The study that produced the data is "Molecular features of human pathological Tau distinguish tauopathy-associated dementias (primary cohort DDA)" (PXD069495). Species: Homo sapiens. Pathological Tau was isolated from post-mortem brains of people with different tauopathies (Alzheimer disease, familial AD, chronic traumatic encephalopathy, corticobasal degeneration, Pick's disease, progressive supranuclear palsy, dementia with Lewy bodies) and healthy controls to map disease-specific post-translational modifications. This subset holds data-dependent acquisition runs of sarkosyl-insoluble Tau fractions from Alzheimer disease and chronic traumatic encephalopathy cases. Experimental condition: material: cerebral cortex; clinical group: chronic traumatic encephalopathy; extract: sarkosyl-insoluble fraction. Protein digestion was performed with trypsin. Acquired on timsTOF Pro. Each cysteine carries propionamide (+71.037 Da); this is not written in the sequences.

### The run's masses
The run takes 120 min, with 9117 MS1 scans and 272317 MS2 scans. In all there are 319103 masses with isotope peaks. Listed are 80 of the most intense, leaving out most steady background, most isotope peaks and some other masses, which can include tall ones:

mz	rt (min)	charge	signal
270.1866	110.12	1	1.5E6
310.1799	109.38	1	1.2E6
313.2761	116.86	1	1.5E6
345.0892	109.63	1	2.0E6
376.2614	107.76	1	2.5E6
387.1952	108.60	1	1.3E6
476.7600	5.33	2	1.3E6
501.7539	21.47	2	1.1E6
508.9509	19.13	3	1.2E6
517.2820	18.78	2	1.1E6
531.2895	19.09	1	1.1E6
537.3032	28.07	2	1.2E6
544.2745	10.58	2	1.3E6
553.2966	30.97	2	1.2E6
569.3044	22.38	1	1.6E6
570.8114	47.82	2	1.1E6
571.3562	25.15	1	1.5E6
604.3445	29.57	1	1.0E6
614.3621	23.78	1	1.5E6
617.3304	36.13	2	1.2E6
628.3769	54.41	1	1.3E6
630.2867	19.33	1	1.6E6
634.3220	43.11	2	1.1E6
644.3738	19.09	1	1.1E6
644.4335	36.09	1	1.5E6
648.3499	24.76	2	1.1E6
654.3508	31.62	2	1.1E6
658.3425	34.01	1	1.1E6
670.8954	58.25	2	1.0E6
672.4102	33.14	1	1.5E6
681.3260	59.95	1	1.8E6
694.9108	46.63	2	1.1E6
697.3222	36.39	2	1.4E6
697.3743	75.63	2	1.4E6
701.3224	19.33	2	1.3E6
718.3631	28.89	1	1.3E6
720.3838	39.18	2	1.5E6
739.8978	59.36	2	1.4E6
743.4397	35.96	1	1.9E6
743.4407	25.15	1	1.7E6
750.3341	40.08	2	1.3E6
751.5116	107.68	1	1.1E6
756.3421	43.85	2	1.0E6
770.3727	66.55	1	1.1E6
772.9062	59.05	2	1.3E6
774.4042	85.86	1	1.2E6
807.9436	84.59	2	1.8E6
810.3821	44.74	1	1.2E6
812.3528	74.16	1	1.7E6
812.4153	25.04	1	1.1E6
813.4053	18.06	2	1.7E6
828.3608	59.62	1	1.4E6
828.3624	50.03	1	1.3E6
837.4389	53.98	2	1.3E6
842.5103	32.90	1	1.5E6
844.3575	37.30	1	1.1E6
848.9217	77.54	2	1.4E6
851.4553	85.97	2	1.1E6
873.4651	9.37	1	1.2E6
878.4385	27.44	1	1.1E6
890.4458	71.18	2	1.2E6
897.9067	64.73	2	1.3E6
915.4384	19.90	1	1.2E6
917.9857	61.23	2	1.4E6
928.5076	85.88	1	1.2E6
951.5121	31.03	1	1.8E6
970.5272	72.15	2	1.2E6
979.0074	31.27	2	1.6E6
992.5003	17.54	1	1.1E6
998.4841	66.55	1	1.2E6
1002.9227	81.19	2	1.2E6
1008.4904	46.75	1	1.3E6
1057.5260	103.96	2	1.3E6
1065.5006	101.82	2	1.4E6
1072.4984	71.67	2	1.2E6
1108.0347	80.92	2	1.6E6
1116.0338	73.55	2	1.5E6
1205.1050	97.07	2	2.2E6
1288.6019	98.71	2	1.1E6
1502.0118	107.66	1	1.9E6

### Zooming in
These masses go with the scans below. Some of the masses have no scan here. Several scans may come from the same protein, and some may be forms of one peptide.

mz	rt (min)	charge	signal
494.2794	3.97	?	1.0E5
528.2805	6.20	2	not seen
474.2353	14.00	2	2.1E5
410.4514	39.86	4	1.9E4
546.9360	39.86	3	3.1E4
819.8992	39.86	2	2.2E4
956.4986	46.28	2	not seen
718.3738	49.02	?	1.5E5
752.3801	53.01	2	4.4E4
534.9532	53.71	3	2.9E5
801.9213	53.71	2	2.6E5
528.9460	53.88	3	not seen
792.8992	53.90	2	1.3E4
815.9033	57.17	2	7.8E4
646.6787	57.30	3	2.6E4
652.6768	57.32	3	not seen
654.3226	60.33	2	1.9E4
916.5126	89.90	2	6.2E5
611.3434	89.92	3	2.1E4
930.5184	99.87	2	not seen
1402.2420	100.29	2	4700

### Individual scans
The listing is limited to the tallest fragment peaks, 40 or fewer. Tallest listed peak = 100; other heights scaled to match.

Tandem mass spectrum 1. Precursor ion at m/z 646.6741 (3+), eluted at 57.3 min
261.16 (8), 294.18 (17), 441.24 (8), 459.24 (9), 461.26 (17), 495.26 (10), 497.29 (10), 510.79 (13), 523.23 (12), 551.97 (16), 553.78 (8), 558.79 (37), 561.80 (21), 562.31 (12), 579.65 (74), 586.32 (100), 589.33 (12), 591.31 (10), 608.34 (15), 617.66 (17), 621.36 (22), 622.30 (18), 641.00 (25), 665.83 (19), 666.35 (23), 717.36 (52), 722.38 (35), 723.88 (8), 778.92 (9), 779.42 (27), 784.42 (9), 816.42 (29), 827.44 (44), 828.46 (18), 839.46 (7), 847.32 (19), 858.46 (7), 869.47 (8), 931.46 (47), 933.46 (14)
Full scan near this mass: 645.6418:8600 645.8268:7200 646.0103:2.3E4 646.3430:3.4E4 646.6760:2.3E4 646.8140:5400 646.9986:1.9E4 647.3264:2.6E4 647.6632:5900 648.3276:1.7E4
Peptide: SNT[Dehydrated]PILVDGKDVMPEVNK [0.50]; alternatively S[Dehydrated]NTPILVDGKDVMPEVNK [0.35]
The site of the modification is ambiguous.
Identified fragments (top candidate): 261.16 (y2); 294.18 (T[Dehydrated]PI internal); 495.26 (b5); 551.97 (y15³⁺); 558.79 (y10²⁺); 561.80 (b11²⁺); 579.65 (y16³⁺); 586.32 (y5); 591.31 (b6-NH3); 608.34 (b6); 617.66 (y17³⁺); 641.00 (parent-NH3³⁺); 665.83 (y12²⁺); 717.36 (y6); 722.38 (y13²⁺); 778.92 (y14²⁺); 816.42 (y7); 827.44 (y15²⁺); 931.46 (y8)

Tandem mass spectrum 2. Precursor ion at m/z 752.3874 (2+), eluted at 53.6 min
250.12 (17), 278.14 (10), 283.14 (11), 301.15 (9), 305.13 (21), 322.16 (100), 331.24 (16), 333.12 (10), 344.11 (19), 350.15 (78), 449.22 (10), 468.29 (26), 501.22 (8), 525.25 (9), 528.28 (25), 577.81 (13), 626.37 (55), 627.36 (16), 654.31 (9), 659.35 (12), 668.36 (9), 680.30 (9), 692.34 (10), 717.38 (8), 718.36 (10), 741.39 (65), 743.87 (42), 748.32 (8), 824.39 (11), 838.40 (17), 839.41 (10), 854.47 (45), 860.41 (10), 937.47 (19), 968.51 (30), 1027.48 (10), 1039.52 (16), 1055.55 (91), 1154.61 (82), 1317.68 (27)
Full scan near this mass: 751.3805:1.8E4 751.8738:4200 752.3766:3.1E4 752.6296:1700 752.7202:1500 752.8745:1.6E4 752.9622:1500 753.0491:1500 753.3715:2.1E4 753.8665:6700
Peptide: WYVSNIDGTHIAK [0.99]
Identified fragments: 322.16 (a2); 331.24 (y3); 350.15 (b2); 449.22 (b3); 468.29 (y4); 528.28 (y10²⁺); 577.81 (y11²⁺); 626.37 (y6); 659.35 (y12²⁺); 741.39 (y7); 743.87 (parent-NH3²⁺); 854.47 (y8); 860.41 (b7-H2O); 968.51 (y9); 1055.55 (y10); 1154.61 (y11); 1317.68 (y12)

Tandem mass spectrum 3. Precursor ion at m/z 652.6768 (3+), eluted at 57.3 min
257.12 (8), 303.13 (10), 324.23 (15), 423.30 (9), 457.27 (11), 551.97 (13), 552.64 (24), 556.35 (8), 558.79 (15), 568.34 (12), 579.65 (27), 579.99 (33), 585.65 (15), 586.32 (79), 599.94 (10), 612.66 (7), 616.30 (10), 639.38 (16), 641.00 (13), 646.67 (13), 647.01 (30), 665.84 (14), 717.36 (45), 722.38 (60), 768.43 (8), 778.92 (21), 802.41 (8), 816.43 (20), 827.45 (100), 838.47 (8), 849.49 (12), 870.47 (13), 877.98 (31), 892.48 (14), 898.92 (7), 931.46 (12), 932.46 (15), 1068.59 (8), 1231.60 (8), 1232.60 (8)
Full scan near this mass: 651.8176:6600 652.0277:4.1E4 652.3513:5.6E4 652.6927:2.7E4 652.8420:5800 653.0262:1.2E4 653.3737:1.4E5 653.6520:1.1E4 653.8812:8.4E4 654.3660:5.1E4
Peptide: SNTPILVDGKDVMPEVNK [0.99]
Identified fragments: 303.13 (b3); 324.23 (PIL internal); 551.97 (y15³⁺); 558.79 (y10²⁺); 585.65 (y16³⁺); 586.32 (y5); 616.30 (y11²⁺); 646.67 (parent-H2O³⁺); 647.01 (parent-NH3³⁺); 665.84 (y12²⁺); 717.36 (y6); 722.38 (y13²⁺); 778.92 (y14²⁺); 816.43 (y7); 827.45 (y15²⁺); 877.98 (y16²⁺); 931.46 (y8); 1231.60 (y11); 1232.60 (y11 M+1)

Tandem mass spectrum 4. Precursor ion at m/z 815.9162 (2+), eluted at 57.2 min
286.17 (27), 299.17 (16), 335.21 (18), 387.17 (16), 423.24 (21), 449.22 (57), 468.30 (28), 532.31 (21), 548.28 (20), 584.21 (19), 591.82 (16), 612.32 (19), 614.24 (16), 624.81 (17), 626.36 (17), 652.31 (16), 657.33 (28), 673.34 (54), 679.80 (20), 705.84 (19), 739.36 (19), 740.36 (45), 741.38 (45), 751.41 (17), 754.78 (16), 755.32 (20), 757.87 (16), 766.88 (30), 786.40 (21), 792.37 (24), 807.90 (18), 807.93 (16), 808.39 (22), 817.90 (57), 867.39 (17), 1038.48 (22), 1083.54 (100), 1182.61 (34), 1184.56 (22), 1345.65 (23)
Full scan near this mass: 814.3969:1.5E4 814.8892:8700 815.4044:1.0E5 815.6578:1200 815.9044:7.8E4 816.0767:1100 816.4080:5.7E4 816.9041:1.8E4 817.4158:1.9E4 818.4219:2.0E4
Peptide: VWYVS[Formyl]NIDGTHIAK [0.40]; alternatively anything else [0.60]
Identified fragments: 423.24 (THIA internal); 449.22 (b3); 468.30 (y4); 548.28 (b4); 591.82 (y11²⁺); 626.36 (y6); 673.34 (y12²⁺); 741.38 (y7); 757.87 (y13-NH3²⁺); 1083.54 (y10); 1182.61 (y11); 1345.65 (y12)

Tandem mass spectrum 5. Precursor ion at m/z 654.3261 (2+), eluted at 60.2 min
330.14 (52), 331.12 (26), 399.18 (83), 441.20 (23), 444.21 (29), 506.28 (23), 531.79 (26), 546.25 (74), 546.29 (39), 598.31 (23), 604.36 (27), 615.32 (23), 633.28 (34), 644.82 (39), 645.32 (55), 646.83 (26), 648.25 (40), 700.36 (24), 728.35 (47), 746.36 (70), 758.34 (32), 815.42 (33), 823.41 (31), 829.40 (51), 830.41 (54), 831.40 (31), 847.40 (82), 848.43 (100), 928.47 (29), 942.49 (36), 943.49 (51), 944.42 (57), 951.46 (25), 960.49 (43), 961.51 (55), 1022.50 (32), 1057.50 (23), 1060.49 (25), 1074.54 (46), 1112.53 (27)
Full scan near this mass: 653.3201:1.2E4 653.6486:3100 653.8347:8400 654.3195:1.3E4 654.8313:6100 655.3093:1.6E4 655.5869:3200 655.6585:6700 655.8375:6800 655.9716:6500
Peptide: FNHFSLTLNTN [0.99]
Identified fragments: 330.14 (y3-H2O); 331.12 (y3-NH3); 399.18 (b3); 444.21 (y4-NH3); 546.25 (b4); 633.28 (b5); 645.32 (parent-H2O²⁺); 728.35 (b6-H2O); 746.36 (b6); 829.40 (b7-H2O); 847.40 (b7); 942.49 (b8-H2O); 943.49 (b8-NH3); 960.49 (b8); 1057.50 (b9-NH3); 1074.54 (b9)

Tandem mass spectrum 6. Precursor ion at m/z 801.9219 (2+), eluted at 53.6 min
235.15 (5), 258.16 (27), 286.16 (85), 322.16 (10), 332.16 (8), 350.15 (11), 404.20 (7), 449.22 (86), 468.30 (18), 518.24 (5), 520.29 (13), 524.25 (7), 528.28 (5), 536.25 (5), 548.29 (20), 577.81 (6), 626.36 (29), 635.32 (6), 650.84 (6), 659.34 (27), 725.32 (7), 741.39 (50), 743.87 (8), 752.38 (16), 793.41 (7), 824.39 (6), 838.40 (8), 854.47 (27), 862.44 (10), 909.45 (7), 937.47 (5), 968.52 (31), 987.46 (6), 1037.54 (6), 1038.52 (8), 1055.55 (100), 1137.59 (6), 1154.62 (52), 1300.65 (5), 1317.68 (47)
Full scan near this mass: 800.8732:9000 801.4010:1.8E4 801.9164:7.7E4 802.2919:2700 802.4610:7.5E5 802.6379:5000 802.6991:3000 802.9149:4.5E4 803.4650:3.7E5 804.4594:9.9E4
Relative to scan 2, this peptide measures about 99.07 Da heavier. Recurring here: that scan's y8, y9, y10, y10²⁺, y11, y11²⁺, y12 and y12²⁺. Moved by the same mass: scan 2's b2 to 449.22 (b3 here), b3 to 548.29 (b4 here).
Peptide: VWYVSNIDGTHIAK [0.99]
Identified fragments: 258.16 (a2); 286.16 (b2); 322.16 (WY-CO internal); 350.15 (WY internal); 449.22 (b3); 468.30 (y4); 520.29 (a4); 528.28 (y10²⁺); 536.25 (WYVS internal); 548.29 (b4); 577.81 (y11²⁺); 626.36 (y6); 635.32 (b5); 659.34 (y12²⁺); 741.39 (y7); 743.87 (y13-NH3²⁺); 752.38 (y13²⁺); 854.47 (y8); 862.44 (b7); 968.52 (y9); 1037.54 (y10-H2O); 1038.52 (y10-NH3); 1055.55 (y10); 1137.59 (y11-NH3); 1154.62 (y11); 1300.65 (y12-NH3); 1317.68 (y12)

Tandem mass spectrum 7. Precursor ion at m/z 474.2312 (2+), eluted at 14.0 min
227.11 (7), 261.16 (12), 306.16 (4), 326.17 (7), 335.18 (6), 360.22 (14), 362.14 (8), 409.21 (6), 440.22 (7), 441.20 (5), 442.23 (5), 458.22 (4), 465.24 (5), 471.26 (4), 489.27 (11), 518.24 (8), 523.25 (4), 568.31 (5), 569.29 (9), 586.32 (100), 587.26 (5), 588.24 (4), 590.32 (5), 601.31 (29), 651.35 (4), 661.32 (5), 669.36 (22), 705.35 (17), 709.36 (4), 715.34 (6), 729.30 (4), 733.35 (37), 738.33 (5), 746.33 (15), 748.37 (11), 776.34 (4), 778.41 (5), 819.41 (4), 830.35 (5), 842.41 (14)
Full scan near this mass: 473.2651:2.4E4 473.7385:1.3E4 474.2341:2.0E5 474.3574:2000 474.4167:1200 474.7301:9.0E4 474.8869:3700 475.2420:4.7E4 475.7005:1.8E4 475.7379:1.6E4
Peptide: DVM[Oxidation]PEVNK [0.99]
Identified fragments: 261.16 (y2); 326.17 (PEV internal); 360.22 (y3); 362.14 (b3); 440.22 (PEVN internal); 442.23 (parent-CH4SO²⁺); 471.26 (y4-H2O); 489.27 (y4); 568.31 (y5-H2O); 569.29 (y5-NH3); 586.32 (y5); 588.24 (b5); 669.36 (y6-CH4SO); 715.34 (y6-H2O); 733.35 (y6)

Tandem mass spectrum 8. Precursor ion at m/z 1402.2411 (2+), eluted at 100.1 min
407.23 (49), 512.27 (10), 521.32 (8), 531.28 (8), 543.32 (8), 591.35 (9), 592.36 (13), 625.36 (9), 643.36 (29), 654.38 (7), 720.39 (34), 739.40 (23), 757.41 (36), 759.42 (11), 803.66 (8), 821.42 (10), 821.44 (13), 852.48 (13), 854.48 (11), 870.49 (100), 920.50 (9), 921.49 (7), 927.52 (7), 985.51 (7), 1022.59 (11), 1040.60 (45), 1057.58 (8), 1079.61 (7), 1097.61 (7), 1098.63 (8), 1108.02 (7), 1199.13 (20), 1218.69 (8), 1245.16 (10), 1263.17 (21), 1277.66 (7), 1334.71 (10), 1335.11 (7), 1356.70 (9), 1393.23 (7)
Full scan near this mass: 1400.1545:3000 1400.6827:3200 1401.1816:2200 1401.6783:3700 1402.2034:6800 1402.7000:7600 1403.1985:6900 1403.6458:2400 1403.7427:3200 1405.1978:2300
Peptide: TITDVINIGIGGSDLGPLM[Oxidation]VTEALKPY [0.90]; alternatively TITDVINIGIGGSDLGP[Oxidation]LMVTEALKPY [0.05]
The site of the modification is ambiguous.
Identified fragments (top candidate): 407.23 (y3); 512.27 (b5-H2O); 591.35 (y5); 625.36 (b6-H2O); 643.36 (b6); 720.39 (y6); 739.40 (b7-H2O); 757.41 (b7); 821.44 (y7); 852.48 (b8-H2O); 870.49 (b8); 920.50 (y8); 927.52 (b9); 1022.59 (b10-H2O); 1040.60 (b10); 1079.61 (b11-H2O); 1097.61 (b11); 1263.17 (b25²⁺); 1277.66 (y11); 1334.71 (y12); 1356.70 (b14); 1393.23 (parent-H2O²⁺)

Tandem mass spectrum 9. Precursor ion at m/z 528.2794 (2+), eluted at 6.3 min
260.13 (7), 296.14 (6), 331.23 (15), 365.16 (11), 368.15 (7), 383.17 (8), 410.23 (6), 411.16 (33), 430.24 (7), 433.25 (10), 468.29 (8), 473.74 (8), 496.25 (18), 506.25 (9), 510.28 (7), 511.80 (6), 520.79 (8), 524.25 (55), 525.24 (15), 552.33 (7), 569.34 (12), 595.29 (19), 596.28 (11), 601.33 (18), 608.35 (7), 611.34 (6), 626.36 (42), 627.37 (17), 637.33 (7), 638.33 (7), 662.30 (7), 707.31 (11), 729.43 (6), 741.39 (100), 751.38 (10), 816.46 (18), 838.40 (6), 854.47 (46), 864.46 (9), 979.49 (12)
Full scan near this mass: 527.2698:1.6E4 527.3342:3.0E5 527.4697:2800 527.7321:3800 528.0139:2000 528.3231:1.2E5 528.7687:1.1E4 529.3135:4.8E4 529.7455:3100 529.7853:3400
Relative to scan 2, the neutral mass is about 448.22 Da lighter. Recurring here: scan 2's y3, y4, y6, y7 and y8.
Peptide: SNIDGTHIAK [0.99]
Identified fragments: 331.23 (y3); 411.16 (DGTH internal); 468.29 (y4); 569.34 (y5); 608.35 (y6-H2O); 626.36 (y6); 707.31 (b7-H2O); 741.39 (y7); 838.40 (b8); 854.47 (y8)

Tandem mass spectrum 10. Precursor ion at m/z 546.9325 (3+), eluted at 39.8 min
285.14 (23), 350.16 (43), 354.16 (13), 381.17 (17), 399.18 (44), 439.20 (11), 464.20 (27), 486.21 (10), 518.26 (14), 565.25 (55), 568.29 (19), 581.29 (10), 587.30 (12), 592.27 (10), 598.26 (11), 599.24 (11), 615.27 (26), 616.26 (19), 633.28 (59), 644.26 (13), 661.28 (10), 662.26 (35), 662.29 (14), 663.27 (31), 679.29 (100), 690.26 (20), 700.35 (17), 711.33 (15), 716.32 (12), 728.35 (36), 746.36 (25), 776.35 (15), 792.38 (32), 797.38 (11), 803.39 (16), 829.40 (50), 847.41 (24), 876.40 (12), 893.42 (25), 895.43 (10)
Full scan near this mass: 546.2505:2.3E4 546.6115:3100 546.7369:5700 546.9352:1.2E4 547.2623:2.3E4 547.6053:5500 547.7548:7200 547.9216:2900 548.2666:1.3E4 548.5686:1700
Compared with scan 5, this peptide measures about 331.14 Da heavier. Shared peaks include that scan's b3, b5, b6 and b7.
Peptide: FNHFSLTLNTNHGH [0.99]
Identified fragments: 350.16 (y3); 381.17 (b3-H2O); 399.18 (b3); 464.20 (y4); 486.21 (NHFS internal); 565.25 (y5); 615.27 (b5-H2O); 633.28 (b5); 661.28 (y6-H2O); 662.26 (y6-NH3); 679.29 (y6); 728.35 (b6-H2O); 746.36 (b6); 792.38 (y7); 829.40 (b7-H2O); 847.41 (b7); 876.40 (y8-NH3); 893.42 (y8)

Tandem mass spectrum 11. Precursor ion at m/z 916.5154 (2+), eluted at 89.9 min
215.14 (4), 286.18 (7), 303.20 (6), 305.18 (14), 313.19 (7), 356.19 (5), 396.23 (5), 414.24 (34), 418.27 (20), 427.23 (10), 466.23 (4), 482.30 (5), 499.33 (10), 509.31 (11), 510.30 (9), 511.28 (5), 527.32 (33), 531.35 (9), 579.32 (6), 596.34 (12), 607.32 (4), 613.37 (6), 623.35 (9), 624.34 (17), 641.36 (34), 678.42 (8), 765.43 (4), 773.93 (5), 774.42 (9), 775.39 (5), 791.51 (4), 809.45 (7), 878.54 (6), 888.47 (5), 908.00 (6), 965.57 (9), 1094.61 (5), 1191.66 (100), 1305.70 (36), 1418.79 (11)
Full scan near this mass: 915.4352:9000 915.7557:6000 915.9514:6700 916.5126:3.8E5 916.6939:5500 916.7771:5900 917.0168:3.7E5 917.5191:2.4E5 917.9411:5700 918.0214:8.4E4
Peptide: TLAQLNPESSLFIIASK [0.99]
Identified fragments: 215.14 (b2); 286.18 (b3); 305.18 (y3); 313.19 (LAQ internal); 356.19 (QLN internal); 396.23 (b4-H2O); 414.24 (b4); 418.27 (y4); 427.23 (AQLN internal); 499.33 (a5); 509.31 (b5-H2O); 510.30 (b5-NH3); 527.32 (b5); 531.35 (y5); 596.34 (y11²⁺); 613.37 (a6); 623.35 (b6-H2O); 624.34 (b6-NH3); 641.36 (b6); 678.42 (y6); 765.43 (y14-NH3²⁺); 773.93 (y14²⁺); 791.51 (y7); 809.45 (y15²⁺); 878.54 (y8); 908.00 (parent-NH3²⁺); 965.57 (y9); 1094.61 (y10); 1191.66 (y11); 1305.70 (y12); 1418.79 (y13)

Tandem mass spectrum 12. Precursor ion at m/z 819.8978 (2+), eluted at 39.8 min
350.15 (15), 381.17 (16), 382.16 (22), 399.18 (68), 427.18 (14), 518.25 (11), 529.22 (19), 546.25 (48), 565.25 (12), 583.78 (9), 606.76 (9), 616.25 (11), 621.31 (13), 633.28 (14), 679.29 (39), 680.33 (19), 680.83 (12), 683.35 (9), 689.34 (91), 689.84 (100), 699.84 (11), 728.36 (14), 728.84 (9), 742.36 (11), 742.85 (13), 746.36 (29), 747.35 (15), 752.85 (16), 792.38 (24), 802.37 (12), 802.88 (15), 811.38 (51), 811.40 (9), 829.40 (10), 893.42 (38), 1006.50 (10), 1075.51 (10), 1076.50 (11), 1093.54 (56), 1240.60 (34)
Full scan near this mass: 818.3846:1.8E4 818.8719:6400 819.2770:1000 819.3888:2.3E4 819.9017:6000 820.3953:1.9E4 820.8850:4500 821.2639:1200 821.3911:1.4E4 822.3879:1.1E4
The same neutral mass as scan 10, at another charge and at about the same time. Shared peaks include scan 10's b3, b5, b6, y3, y5, y6, y7 and y8.
Peptide: FNHFSLTLNTNHGH [0.99]
Identified fragments: 350.15 (y3); 381.17 (b3-H2O); 382.16 (b3-NH3); 399.18 (b3); 518.25 (a4); 529.22 (b4-NH3); 546.25 (b4); 565.25 (y5); 616.25 (b5-NH3); 633.28 (b5); 679.29 (y6); 680.33 (y12-H2O²⁺); 680.83 (y12-NH3²⁺); 689.34 (y12²⁺); 689.84 (y12²⁺ M+1); 728.36 (b6-H2O); 742.36 (b13²⁺); 746.36 (b6); 792.38 (y7); 811.38 (parent-NH3²⁺); 829.40 (b7-H2O); 893.42 (y8); 1006.50 (y9); 1075.51 (y10-H2O); 1076.50 (y10-NH3); 1093.54 (y10); 1240.60 (y11)

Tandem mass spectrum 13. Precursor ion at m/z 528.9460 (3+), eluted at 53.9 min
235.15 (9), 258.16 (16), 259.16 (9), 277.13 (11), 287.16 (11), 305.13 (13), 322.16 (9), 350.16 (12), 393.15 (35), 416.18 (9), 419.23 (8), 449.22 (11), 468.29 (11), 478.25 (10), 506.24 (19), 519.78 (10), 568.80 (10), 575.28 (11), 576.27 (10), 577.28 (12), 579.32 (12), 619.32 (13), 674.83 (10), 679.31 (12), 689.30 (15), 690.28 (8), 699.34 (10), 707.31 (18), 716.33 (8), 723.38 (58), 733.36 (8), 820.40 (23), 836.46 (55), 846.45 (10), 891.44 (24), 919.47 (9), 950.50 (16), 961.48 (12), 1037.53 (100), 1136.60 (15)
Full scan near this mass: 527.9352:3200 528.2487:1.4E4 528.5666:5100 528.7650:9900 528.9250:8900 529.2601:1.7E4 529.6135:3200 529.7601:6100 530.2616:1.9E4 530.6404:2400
Peptide: VWYVSNIDGT[Dehydrated]HIAK [0.25]; alternatively VWYVSNID[Dehydrated]GTHIAK [0.15]; alternatively anything else [0.60]
The site of the modification is ambiguous.
Identified fragments (top candidate): 393.15 (DGT[Dehydrated]H internal); 449.22 (b3); 468.29 (y4); 568.80 (y11²⁺); 723.38 (y7); 836.46 (y8); 950.50 (y9); 1037.53 (y10); 1136.60 (y11)

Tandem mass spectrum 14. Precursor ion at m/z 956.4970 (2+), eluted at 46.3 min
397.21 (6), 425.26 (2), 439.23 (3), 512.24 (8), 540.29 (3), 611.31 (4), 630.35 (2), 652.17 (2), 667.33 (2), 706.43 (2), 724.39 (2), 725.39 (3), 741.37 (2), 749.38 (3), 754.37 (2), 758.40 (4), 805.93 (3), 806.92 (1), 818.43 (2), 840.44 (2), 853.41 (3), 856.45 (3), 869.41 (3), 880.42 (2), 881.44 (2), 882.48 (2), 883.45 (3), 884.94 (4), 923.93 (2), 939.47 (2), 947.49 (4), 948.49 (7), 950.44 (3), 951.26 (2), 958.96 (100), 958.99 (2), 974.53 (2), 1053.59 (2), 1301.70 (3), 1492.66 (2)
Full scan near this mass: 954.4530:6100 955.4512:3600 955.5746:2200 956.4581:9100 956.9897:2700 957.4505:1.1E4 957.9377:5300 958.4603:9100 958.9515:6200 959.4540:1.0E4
Peptide: SLTLNTNHGHILVDYSK [0.99]
Identified fragments: 397.21 (y3); 512.24 (y4); 611.31 (y5); 630.35 (b6); 724.39 (y6); 749.38 (y13²⁺); 758.40 (b14²⁺); 805.93 (y14²⁺); 856.45 (y15²⁺); 881.44 (b8); 883.45 (b16²⁺); 947.49 (parent-H2O²⁺); 974.53 (y8); 1301.70 (b12)

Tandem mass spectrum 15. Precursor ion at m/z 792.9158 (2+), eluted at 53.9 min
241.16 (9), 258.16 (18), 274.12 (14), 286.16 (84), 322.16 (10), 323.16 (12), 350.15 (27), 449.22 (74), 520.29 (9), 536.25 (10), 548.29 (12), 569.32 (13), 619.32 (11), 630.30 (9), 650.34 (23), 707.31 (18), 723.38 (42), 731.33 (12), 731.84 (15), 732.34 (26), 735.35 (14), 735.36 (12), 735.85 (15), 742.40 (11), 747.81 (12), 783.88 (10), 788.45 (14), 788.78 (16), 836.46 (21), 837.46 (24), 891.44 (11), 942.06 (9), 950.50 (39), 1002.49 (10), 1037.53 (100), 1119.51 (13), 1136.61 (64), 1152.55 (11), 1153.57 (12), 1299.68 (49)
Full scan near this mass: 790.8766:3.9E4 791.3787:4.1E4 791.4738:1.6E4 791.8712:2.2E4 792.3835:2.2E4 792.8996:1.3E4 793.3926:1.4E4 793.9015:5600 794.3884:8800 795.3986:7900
Peptide: VWYVSNIDGT[Dehydrated]HIAK [0.25]; alternatively VWYVSNID[Dehydrated]GTHIAK [0.10]; alternatively anything else [0.65]
The site of the modification is ambiguous.
Identified fragments (top candidate): 258.16 (a2); 286.16 (b2); 322.16 (WY-CO internal); 350.15 (WY internal); 449.22 (b3); 520.29 (a4); 536.25 (WYVS internal); 548.29 (b4); 650.34 (y12²⁺); 723.38 (y7); 732.34 (b6-NH3); 836.46 (y8); 950.50 (y9); 1037.53 (y10); 1136.61 (y11); 1299.68 (y12)

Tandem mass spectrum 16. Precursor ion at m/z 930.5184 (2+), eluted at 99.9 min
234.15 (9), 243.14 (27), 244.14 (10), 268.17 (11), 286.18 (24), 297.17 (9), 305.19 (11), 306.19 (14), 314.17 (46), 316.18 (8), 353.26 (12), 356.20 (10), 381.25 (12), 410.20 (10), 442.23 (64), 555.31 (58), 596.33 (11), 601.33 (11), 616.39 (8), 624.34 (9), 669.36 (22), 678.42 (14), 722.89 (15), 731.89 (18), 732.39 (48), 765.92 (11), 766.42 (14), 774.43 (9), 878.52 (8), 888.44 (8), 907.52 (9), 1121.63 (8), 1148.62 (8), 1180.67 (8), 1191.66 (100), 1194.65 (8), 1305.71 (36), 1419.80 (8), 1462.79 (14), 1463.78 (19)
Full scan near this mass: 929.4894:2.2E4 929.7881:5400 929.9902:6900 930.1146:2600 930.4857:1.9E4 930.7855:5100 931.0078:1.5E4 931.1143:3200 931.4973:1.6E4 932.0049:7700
Compared with scan 11, this peptide measures about 28.01 Da heavier. Shared peaks include that scan's y6, y8, y11, y11²⁺ and y12. Shifted by that mass: scan 11's b5 to 555.31, b6 to 669.36.
Peptide: [Formyl]-TLAQLNPESSLFIIASK [0.90]
Identified fragments: 234.15 (y2); 243.14 (b2); 286.18 (a3); 314.17 (b3); 356.20 (QLN internal); 442.23 (b4); 555.31 (b5); 596.33 (y11²⁺); 669.36 (b6); 678.42 (y6); 766.42 (b7); 878.52 (y8); 1191.66 (y11); 1305.71 (y12)

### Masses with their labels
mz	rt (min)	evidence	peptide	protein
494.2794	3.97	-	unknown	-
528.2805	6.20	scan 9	SNIDGTHIAK	GPI
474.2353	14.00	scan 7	DVM[Oxidation]PEVNK	GPI
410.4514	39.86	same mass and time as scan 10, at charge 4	FNHFSLTLNTNHGH	GPI
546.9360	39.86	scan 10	FNHFSLTLNTNHGH	GPI
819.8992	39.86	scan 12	FNHFSLTLNTNHGH	GPI
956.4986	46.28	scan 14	SLTLNTNHGHILVDYSK	GPI
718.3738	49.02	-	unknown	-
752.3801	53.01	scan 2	WYVSNIDGTHIAK	GPI
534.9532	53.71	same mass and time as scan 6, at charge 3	VWYVSNIDGTHIAK	GPI
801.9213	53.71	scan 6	VWYVSNIDGTHIAK	GPI
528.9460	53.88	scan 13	VWYVSNIDGT[Dehydrated]HIAK (only a guess)	GPI, if the peptide is right
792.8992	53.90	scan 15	VWYVSNIDGT[Dehydrated]HIAK (only a guess)	GPI, if the peptide is right
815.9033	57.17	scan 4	VWYVS[Formyl]NIDGTHIAK (only a guess)	GPI, if the peptide is right
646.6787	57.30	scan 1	SNT[Dehydrated]PILVDGKDVMPEVNK (site uncertain)	GPI
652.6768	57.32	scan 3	SNTPILVDGKDVMPEVNK	GPI
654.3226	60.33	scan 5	FNHFSLTLNTN	GPI
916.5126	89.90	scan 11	TLAQLNPESSLFIIASK	GPI
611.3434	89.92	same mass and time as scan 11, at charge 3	TLAQLNPESSLFIIASK	GPI
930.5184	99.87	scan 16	[Formyl]-TLAQLNPESSLFIIASK	GPI
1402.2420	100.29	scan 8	TITDVINIGIGGSDLGPLM[Oxidation]VTEALKPY (site uncertain)	GPI

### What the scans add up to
- Scans 1, 2, 3, 5, 6, 7, 8, 9, 10, 11, 12, 14 and 16: 10 peptides of Glucose-6-phosphate isomerase (GPI, P06744). These scans cover residues 37-57, 107-124, 148-174 and 181-211 of its 558 residues. Scans 4, 13 and 15 may belong here too.